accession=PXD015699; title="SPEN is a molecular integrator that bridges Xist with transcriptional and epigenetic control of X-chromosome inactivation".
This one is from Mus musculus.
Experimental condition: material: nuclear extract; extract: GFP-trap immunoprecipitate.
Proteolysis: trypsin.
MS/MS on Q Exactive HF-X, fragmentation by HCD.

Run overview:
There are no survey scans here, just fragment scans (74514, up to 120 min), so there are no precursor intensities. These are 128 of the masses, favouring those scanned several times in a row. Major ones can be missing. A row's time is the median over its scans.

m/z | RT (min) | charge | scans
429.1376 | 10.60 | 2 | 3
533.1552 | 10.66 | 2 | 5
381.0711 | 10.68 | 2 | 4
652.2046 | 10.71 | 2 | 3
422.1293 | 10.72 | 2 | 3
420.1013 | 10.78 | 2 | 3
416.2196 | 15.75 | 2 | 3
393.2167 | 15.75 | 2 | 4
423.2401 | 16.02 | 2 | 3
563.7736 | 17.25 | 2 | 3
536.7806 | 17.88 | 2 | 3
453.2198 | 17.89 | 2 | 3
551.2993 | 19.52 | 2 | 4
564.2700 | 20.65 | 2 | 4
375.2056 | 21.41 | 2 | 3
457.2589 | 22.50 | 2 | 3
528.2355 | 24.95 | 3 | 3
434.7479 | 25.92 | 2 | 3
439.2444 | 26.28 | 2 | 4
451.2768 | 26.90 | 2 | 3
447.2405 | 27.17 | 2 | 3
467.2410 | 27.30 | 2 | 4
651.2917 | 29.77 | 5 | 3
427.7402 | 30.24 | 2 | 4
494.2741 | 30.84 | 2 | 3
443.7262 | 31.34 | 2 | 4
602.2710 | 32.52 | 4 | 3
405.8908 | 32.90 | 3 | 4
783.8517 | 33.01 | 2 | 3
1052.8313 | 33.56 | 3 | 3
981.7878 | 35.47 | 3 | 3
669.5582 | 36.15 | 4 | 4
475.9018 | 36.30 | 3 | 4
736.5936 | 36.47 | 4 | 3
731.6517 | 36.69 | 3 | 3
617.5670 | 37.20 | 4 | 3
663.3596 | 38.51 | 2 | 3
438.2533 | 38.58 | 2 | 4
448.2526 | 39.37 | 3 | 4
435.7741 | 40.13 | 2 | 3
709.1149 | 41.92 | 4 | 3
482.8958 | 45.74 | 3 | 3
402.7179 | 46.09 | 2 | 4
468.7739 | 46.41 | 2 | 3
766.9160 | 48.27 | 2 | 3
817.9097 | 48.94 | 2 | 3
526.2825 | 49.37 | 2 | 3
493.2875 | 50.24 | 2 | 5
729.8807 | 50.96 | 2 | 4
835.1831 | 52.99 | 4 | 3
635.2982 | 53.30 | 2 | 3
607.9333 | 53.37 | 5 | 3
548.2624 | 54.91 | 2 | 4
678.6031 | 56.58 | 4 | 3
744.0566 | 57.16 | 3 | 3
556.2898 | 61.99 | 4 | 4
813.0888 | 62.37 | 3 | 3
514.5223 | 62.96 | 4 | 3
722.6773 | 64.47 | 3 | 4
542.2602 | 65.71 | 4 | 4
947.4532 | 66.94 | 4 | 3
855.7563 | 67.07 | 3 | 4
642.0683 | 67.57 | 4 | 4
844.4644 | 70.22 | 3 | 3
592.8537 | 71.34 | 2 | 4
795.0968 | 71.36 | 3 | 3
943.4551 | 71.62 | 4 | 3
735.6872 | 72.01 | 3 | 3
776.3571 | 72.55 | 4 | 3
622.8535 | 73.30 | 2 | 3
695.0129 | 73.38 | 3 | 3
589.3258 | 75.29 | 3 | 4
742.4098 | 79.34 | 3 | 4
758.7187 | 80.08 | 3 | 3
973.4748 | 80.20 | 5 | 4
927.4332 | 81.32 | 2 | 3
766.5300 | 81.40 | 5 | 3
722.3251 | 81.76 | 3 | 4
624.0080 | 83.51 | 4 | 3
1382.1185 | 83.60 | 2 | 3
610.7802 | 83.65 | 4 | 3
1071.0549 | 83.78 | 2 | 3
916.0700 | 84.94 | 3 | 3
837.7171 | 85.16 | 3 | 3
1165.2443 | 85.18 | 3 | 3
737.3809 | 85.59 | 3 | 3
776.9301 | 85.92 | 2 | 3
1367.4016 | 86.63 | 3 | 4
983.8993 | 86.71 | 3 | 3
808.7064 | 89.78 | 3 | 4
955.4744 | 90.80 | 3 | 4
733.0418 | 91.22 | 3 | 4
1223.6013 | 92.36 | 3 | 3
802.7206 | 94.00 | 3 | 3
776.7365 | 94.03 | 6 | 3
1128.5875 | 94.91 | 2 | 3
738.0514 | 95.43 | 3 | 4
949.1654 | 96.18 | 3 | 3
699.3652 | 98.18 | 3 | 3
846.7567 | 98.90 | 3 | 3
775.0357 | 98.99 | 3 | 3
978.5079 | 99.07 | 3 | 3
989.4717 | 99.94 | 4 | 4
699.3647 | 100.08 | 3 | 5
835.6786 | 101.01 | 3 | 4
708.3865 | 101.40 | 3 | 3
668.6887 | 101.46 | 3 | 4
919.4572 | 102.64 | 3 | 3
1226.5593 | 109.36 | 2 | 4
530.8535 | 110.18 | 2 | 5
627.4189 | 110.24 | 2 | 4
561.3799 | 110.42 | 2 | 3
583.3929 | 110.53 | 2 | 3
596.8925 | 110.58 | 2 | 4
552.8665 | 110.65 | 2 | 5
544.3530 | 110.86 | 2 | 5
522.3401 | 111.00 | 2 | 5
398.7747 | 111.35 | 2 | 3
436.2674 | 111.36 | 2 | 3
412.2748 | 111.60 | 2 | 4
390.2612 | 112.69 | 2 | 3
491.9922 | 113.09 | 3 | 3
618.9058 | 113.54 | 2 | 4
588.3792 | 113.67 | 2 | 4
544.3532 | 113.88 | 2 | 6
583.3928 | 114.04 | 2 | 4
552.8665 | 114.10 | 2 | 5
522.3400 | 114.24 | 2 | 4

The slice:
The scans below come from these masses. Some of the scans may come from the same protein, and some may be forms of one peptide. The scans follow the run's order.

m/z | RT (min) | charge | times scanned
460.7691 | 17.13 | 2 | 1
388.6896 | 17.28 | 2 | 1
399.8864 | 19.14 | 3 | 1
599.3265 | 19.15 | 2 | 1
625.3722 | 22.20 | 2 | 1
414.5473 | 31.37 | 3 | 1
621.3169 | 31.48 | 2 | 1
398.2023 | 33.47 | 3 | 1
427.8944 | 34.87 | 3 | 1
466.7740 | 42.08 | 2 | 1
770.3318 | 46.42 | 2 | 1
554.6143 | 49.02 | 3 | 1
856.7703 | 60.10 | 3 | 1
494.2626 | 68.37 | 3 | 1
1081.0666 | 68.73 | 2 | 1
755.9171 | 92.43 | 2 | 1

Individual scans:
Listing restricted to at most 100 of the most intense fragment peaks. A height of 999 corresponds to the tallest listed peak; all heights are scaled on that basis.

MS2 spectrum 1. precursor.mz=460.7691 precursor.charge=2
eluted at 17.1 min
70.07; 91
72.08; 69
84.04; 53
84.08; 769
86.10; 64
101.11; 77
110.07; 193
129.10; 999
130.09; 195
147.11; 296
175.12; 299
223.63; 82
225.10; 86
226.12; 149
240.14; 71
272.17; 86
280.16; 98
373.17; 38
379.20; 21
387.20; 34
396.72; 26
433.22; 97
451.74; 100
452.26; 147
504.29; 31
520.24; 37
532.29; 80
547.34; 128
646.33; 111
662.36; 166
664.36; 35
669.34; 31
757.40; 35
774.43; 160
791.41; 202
Peaks accounted for:
147.11,y1 +K
433.22,b3 +RFE
532.29,b4 +V
646.33,b5 +N
774.43,b6 +K
129.10,y1-H2O
130.09,y1-NH3
757.40,b6-NH3
379.20,b6-NH3(2+)
504.29,a4
452.26,precursor-NH3(2+)
72.08,immonium V
84.04,immonium E-H2O
84.08,immonium K-NH3
101.11,immonium K
Best hit: RFEVNKK
Estimated probability: 95%
Alternative assignments: -
Protein: Zinc finger matrin-type protein 2 (Zmat2, Q9CPW7)
Probable co-eluting peptide: KEDFKPR (2+, m/z 460.25): y1 175.12, y2 272.17, b3 373.17, b4 520.24, y4 547.34, y5 662.36, y6 791.41

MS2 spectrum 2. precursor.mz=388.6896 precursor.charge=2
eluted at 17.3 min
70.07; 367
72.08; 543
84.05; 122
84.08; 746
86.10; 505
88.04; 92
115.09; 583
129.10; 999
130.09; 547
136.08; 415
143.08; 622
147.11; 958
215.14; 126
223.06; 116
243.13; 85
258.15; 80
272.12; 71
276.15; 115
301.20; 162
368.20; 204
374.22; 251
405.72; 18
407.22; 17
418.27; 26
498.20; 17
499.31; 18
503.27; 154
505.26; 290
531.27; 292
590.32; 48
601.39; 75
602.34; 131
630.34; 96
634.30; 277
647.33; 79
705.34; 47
Peaks accounted for:
374.22,y3 +AQR
505.26,y4 +M
634.30,y5 +E
705.34,y6 +A
143.08,b2 +AA
272.12,b3 +E
115.09,a2
84.05,immonium E-H2O
Best hit: AAEMAQR
Estimated probability: 98%
Alternative assignments: -
Protein: E3 ubiquitin-protein ligase SHPRH (Shprh, Q7TPQ3)

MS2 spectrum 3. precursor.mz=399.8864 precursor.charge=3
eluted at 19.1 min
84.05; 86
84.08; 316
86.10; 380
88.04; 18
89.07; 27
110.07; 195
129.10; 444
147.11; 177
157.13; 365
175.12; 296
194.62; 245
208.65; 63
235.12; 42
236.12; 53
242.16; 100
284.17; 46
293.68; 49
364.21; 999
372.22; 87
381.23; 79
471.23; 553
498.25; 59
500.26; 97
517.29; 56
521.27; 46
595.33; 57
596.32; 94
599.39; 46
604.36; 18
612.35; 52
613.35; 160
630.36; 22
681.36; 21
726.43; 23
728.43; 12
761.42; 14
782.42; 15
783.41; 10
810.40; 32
Peaks accounted for:
175.12,y1 +R
194.62,y3(2+) +GR
517.29,y4 +E
630.36,y5 +L
364.21,y6(2+) +P
471.23,b4
236.12,b4(2+)
681.36,b6 +PL
810.40,b7 +E
500.26,y4-NH3
612.35,y5-H2O
613.35,y5-NH3
782.42,a7
84.05,immonium E-H2O
86.10,immonium L/I
88.04,immonium D
Best hit: AQRDPLEGRR
Estimated probability: 99%
Alternative assignments: -
Protein: Pleckstrin homology domain-containing family A member 7 (Plekha7, Q3UIL6)

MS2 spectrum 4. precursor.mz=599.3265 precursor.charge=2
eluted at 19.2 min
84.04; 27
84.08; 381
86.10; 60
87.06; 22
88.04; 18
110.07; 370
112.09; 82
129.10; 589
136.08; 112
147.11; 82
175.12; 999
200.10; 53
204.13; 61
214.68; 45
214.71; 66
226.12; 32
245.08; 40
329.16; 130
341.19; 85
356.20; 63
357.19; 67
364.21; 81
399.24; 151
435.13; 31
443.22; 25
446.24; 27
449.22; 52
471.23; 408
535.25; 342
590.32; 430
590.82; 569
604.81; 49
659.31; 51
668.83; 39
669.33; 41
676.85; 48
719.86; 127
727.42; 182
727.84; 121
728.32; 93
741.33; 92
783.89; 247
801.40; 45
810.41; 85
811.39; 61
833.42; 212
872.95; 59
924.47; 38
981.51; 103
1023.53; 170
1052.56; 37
Same neutral mass as scan 3, at another charge and at about the same time. Recurring here: that scan's b4, b7, y1 and y6(2+).
Peaks accounted for:
175.12,y1 +R
727.42,y6
364.21,y6(2+)
200.10,b2 +AQ
356.20,b3 +R
471.23,b4 +D
341.19,b6(2+) +PL
810.41,b7 +E
1023.53,b9 +GR
590.32,precursor-H2O(2+)
590.82,precursor-NH3(2+)
84.04,immonium E-H2O
86.10,immonium L/I
88.04,immonium D
112.09,immonium R-NH3
Best hit: AQRDPLEGRR
Estimated probability: 98%
Alternative assignments: -
Protein: Pleckstrin homology domain-containing family A member 7 (Plekha7, Q3UIL6)

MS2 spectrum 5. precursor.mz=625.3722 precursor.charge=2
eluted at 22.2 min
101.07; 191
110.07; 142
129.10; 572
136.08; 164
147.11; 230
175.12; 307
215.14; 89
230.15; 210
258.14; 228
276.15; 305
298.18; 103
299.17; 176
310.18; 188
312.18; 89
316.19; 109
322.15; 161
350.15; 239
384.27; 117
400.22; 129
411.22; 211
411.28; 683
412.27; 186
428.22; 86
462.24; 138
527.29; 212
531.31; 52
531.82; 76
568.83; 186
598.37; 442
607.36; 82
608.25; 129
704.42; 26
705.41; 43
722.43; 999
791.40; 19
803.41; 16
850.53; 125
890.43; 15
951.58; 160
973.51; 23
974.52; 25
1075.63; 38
Peaks accounted for:
175.12,y1 +R
312.18,y2 +H
722.43,y6
850.53,y7 +K
951.58,y8 +T
568.83,y10(2+) +GQ
299.17,b3 +IGQ
400.22,b4 +T
1075.63,b10
704.42,y6-H2O
705.41,y6-NH3
531.31,y9-H2O(2+)
607.36,b6-H2O
101.07,immonium Q
110.07,immonium H
Best hit: IGQTKPTIVHR
Estimated probability: 99%
Alternative assignments: -
Protein: E3 ubiquitin-protein ligase SHPRH (Shprh, Q7TPQ3)

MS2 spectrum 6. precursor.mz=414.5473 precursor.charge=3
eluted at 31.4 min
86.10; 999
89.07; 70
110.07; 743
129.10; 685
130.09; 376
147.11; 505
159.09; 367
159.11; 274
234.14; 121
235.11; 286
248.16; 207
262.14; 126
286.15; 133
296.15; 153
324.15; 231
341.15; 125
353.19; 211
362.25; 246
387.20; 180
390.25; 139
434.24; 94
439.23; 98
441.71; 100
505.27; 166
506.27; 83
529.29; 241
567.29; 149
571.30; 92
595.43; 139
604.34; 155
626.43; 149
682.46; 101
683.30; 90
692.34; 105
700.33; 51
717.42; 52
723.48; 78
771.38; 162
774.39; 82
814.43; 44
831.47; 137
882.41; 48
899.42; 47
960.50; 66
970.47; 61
Peaks accounted for:
147.11,y1 +K
248.16,y2 +T
434.24,y3 +W
571.30,y4 +H
286.15,y4(2+)
700.33,y5 +E
771.38,y6 +A
970.47,y8 +AQ
129.10,y1-H2O
130.09,y1-NH3
882.41,y7-NH3
441.71,y7-NH3(2+)
296.15,int. HW-CO
324.15,int. HW
86.10,immonium L/I
110.07,immonium H
159.09,immonium W
Best hit: TGLAQAEHWTK
Estimated probability: 99%
Alternative assignments: -
Protein: Pleckstrin homology domain-containing family A member 7 (Plekha7, Q3UIL6)

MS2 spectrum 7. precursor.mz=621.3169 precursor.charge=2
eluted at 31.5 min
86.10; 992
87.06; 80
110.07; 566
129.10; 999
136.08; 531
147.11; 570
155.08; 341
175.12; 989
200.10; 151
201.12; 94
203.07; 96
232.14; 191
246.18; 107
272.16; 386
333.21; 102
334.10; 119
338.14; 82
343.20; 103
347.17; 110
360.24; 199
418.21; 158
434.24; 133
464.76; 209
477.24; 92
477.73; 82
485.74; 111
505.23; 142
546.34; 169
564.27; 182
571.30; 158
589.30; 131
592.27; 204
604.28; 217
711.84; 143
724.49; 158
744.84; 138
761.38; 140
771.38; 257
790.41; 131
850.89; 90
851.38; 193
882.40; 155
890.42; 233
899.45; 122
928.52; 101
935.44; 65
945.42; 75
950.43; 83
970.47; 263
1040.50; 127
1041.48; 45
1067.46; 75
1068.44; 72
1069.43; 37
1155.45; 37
The same neutral mass as scan 6, at another charge and at about the same time. Recurring here: that scan's y1, y3, y4, y6 and y8.
Peaks accounted for:
147.11,y1 +K
434.24,y3 +WT
571.30,y4 +H
771.38,y6 +AE
899.45,y7 +Q
970.47,y8 +A
485.74,y8(2+)
272.16,b3 +TGL
343.20,b4 +A
129.10,y1-H2O
882.40,y7-NH3
477.24,y8-NH3(2+)
86.10,immonium L/I
110.07,immonium H
Best hit: TGLAQAEHWTK
Estimated probability: 99%
Alternative assignments: -
Protein: Pleckstrin homology domain-containing family A member 7 (Plekha7, Q3UIL6)

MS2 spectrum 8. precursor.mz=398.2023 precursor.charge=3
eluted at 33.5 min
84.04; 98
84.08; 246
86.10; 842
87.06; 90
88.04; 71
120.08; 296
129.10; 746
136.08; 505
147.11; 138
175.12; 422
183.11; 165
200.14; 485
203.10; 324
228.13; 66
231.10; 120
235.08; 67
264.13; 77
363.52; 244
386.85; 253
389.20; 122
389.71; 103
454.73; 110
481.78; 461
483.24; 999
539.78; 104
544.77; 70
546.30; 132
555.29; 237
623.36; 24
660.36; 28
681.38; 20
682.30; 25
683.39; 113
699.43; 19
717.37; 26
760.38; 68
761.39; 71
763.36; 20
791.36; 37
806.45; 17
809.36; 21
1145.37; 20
Peaks accounted for:
175.12,y1 +R
389.20,y6(2+)
454.73,y7(2+) +M
483.24,y8(2+) +G
539.78,y9(2+) +L
228.13,b2 +NL
760.38,y6-NH3
87.06,a1
200.14,a2
84.04,immonium E-H2O
86.10,immonium L/I
Best hit: NLGMSMRVER
Estimated probability: 99%
Alternative assignments: -
Protein: Zinc finger matrin-type protein 2 (Zmat2, Q9CPW7)

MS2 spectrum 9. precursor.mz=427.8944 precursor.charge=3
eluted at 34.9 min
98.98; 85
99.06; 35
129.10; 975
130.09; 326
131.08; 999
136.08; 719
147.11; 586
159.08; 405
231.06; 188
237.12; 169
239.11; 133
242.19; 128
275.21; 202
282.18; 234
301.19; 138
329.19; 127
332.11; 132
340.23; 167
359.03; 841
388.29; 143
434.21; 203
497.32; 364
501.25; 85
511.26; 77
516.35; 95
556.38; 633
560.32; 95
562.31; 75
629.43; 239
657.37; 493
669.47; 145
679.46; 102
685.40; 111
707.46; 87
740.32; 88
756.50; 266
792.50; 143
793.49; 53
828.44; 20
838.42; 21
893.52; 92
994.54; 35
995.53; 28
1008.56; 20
Peaks accounted for:
147.11,y1 +K
275.21,y2 +K
388.29,y3 +L
516.35,y4 +Q
629.43,y5 +L
792.50,y6 +Y
1008.56,y8 +DT
159.08,b2 +SA
129.10,y1-H2O
130.09,y1-NH3
131.08,a2
332.11,int. DDT
136.08,immonium Y
Best hit: SADDTYLQLKK
Estimated probability: 99%
Alternative assignments: -
Protein: Pleckstrin homology domain-containing family A member 7 (Plekha7, Q3UIL6)

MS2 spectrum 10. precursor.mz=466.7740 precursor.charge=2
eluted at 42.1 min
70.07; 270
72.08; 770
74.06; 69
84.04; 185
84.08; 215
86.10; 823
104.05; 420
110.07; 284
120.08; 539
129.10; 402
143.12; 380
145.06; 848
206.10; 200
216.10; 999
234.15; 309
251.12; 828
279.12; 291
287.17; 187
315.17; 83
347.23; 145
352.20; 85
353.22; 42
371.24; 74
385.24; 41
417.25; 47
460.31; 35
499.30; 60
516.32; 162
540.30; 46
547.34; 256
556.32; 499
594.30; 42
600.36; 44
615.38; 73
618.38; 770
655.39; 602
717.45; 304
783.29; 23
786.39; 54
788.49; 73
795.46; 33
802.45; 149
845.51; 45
Peaks accounted for:
234.15,y2 +SK
347.23,y3 +L
460.31,y4 +L
547.34,y5 +S
618.38,y6 +A
717.45,y7 +V
788.49,y8 +A
845.51,y9 +G
145.06,b2 +SG
216.10,b3 +A
315.17,b4 +V
129.10,y1-H2O
287.17,a4
385.24,int. ASLL
72.08,immonium V
84.08,immonium K-NH3
86.10,immonium L/I
Best hit: SGAVASLLSK
Estimated probability: 99%
Alternative assignments: -
Protein: CXXC-type zinc finger protein 5 (Cxxc5, Q91WA4)
Probable co-eluting peptide: MFVGQVPR (2+, m/z 467.25): b2 279.12, y3 371.24, y4 499.30, y5 556.32, y6 655.39, y7 802.45

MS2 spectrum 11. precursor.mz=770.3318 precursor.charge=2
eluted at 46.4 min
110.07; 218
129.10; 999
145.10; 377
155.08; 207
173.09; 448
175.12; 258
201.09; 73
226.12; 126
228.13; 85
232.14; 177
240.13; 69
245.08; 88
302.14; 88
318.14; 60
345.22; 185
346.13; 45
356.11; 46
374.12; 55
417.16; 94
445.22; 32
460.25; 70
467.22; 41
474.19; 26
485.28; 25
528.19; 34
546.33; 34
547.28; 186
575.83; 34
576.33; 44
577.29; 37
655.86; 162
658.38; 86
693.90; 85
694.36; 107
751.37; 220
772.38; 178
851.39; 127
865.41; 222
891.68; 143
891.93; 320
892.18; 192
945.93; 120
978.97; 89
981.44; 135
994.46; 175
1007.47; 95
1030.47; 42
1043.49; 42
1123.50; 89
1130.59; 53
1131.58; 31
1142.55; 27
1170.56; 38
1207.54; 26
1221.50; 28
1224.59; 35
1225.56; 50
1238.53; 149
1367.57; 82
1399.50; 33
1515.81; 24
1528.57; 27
Peaks accounted for:
175.12,y1 +R
232.14,y2 +G
345.22,y3 +L
460.25,y4 +D
547.28,y5 +S
751.37,y7 +GF
865.41,y8 +N
994.46,y9 +E
1123.50,y10 +E
1238.53,y11 +D
1367.57,y12 +E
173.09,b2 +TA
302.14,b3 +E
417.16,b4 +D
1221.50,y11-NH3
155.08,b2-H2O
528.19,b5-H2O
145.10,a2
201.09,int. AE
245.08,int. ED
Best hit: TAEDEENGFSDLGR
Estimated probability: 99%
Alternative assignments: -
Protein: Flap endonuclease GEN homolog 1 (Gen1, Q8BMI4)

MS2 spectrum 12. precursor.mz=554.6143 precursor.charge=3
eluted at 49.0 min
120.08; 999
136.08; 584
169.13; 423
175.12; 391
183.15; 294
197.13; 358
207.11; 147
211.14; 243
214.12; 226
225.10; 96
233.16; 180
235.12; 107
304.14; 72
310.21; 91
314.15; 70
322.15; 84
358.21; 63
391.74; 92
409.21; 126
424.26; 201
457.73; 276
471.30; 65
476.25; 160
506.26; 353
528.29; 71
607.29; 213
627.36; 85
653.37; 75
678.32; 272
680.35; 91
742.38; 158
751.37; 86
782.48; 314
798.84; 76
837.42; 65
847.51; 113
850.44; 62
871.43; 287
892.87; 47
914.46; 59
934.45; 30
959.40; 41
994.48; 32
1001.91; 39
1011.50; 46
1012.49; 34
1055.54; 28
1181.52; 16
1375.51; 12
Peaks accounted for:
175.12,y1 +R
476.25,y4 +ATE
607.29,y5 +M
678.32,y6 +A
528.29,b5
627.36,b6 +V
742.38,b7 +D
871.43,b8 +E
1055.54,b10 +LA
Best hit: NRVSAVDELAMATER
Estimated probability: 98%
Alternative assignments: -
Protein: E3 ubiquitin-protein ligase SHPRH (Shprh, Q7TPQ3)

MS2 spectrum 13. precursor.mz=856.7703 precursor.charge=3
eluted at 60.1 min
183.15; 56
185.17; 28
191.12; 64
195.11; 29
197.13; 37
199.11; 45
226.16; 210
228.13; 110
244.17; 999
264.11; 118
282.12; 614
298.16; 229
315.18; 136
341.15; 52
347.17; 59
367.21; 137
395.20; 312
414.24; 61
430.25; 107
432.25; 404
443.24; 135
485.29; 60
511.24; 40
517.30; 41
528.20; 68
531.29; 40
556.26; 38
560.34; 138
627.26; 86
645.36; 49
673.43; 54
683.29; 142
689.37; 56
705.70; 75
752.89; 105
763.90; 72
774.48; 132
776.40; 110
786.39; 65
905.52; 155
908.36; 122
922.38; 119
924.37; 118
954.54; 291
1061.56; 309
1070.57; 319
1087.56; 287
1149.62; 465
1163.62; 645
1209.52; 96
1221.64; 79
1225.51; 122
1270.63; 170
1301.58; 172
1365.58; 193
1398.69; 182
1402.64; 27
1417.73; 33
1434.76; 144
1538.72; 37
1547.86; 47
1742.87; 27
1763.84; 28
Peaks accounted for:
432.25,y4
560.34,y5 +K
673.43,y6 +L
774.48,y7 +T
905.52,y8 +M
1434.76,y13
1547.86,y14 +I
1087.56,y20(2+)
282.12,b3 +GSH
395.20,b4 +L
922.38,b9
511.24,b10(2+) +V
414.24,y4-H2O
1417.73,y13-NH3
264.11,b3-H2O
367.21,a4
528.20,int. PEADD
627.26,int. PEADDV
Best hit: GSHLPEADDVINSQSLMTLKPTSK
Estimated probability: 90%
Alternative assignments: -
Protein: Flap endonuclease GEN homolog 1 (Gen1, Q8BMI4)
Probable co-eluting peptide: WKQYEAYVQALEGK (2+, m/z 856.94): b2 315.18, b3 443.24, y5 517.30, y6 645.36, y11 1270.63, y12 1398.69

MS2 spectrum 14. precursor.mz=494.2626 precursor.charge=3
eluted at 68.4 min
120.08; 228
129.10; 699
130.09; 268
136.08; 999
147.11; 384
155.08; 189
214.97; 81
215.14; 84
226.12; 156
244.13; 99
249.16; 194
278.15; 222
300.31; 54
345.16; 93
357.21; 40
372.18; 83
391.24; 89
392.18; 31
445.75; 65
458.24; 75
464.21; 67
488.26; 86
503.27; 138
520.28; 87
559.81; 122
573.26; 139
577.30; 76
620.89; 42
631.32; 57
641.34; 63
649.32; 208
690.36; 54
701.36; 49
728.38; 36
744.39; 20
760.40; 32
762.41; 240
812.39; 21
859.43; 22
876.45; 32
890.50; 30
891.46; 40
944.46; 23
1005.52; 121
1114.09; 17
Peaks accounted for:
147.11,y1 +K
278.15,y2 +M
391.24,y3 +L
520.28,y4 +E
649.32,y5 +E
762.41,y6 +L
890.50,y7 +K
445.75,y7(2+)
1005.52,y8 +D
503.27,y8(2+)
559.81,y9(2+) +I
641.34,y10(2+) +Y
129.10,y1-H2O
130.09,y1-NH3
631.32,y5-H2O
744.39,y6-H2O
345.16,b3-H2O
458.24,b4-H2O
573.26,b5-H2O
701.36,b6-H2O
944.46,b8-NH3
488.26,precursor-H2O(3+)
244.13,int. DK
357.21,int. IDK
372.18,int. LEE
392.18,int. YID
136.08,immonium Y
Best hit: QAYIDKLEELMK
Estimated probability: 99%
Alternative assignments: -
Protein: Heat shock protein 105 kDa (Hsph1, Q61699)

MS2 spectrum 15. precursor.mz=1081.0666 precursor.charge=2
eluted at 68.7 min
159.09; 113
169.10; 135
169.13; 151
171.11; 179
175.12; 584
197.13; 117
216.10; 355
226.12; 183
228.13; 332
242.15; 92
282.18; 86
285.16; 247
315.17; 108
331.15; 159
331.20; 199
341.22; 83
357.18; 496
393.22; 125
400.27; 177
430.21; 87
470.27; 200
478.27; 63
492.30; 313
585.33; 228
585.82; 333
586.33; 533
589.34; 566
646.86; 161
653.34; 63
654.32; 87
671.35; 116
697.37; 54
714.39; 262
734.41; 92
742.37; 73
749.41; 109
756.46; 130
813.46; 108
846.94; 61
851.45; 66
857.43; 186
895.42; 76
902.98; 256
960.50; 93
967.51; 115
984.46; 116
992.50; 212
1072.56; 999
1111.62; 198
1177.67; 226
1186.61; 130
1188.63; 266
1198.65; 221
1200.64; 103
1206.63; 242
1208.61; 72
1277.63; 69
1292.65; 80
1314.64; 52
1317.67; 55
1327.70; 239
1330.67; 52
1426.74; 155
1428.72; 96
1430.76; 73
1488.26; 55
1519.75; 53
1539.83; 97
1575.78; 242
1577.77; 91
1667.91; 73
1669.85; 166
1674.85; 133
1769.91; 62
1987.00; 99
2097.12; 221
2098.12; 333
Peaks accounted for:
175.12,y1 +R
393.22,y3 +FA
492.30,y4 +V
734.41,y6 +LE
1177.67,y10
589.34,y10(2+)
646.86,y11(2+) +D
902.98,y16(2+)
967.51,y17(2+) +E
228.13,b2 +LN
357.18,b3 +E
470.27,b4 +I
984.46,b9
1669.85,b15
1987.00,b18 +VFA
1575.78,y14-NH3
1674.85,y15-NH3
1072.56,precursor-NH3(2+)
Best hit: LNEIVGNEDTVSRLEVFAR
Estimated probability: 99%
Alternative assignments: -
Protein: Replication factor C subunit 2 (Rfc2, Q9WUK4)

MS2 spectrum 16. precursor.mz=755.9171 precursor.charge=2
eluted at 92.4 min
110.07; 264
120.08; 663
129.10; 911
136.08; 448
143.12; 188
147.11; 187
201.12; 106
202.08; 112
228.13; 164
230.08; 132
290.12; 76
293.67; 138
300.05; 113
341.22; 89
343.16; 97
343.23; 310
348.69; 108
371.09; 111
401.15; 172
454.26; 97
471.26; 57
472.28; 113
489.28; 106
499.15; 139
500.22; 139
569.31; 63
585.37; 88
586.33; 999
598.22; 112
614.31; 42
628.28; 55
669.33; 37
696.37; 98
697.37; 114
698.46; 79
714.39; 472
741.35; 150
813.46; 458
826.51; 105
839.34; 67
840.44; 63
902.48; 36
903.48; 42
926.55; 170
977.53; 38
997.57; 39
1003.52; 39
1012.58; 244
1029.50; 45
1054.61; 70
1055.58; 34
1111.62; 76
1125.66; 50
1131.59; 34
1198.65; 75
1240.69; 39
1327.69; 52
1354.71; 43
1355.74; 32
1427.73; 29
Peaks accounted for:
147.11,y1 +K
343.23,y3 +PV
472.28,y4 +E
585.37,y5 +L
826.51,y7 +QI
1012.58,y8 +W
1125.66,y9 +L
1240.69,y10 +D
454.26,y4-H2O
341.22,y6-NH3(2+)
129.10,a2
343.16,int. NDL
Best hit: GVNDLWQILEPVK
Estimated probability: 99%
Alternative assignments: -
Protein: Flap endonuclease GEN homolog 1 (Gen1, Q8BMI4)

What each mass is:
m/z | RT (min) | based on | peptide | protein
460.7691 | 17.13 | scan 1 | RFEVNKK | Zmat2
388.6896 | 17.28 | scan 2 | AAEMAQR | Shprh
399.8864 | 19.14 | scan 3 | AQRDPLEGRR | Plekha7
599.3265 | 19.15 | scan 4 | AQRDPLEGRR | Plekha7
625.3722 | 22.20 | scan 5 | IGQTKPTIVHR | Shprh
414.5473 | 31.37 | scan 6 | TGLAQAEHWTK | Plekha7
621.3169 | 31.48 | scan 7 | TGLAQAEHWTK | Plekha7
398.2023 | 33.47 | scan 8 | NLGMSMRVER | Zmat2
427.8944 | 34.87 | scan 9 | SADDTYLQLKK | Plekha7
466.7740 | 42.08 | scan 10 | SGAVASLLSK | Cxxc5
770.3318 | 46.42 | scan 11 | TAEDEENGFSDLGR | Gen1
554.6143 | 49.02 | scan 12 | NRVSAVDELAMATER | Shprh
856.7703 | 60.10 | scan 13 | GSHLPEADDVINSQSLMTLKPTSK | Gen1
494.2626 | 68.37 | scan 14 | QAYIDKLEELMK | Hsph1
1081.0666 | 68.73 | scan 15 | LNEIVGNEDTVSRLEVFAR | Rfc2
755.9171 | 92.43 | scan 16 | GVNDLWQILEPVK | Gen1

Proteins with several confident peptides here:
- Scans 1 and 8: 2 peptides of Zinc finger matrin-type protein 2 (Zmat2, Q9CPW7). These scans cover residues 107-116 and 125-131 of its 199 residues.
- Scans 2, 5 and 12: 3 peptides of E3 ubiquitin-protein ligase SHPRH (Shprh, Q7TPQ3). These scans cover residues 822-828, 1338-1352 and 1612-1622 of its 1674 residues.
- Scans 3, 4, 6, 7 and 9: 3 peptides of Pleckstrin homology domain-containing family A member 7 (Plekha7, Q3UIL6). These scans cover residues 346-355, 427-437 and 648-658 of its 1118 residues.
- Scans 11, 13 and 16: 3 peptides of Flap endonuclease GEN homolog 1 (Gen1, Q8BMI4). These scans cover residues 2-14, 476-499 and 852-865 of its 908 residues.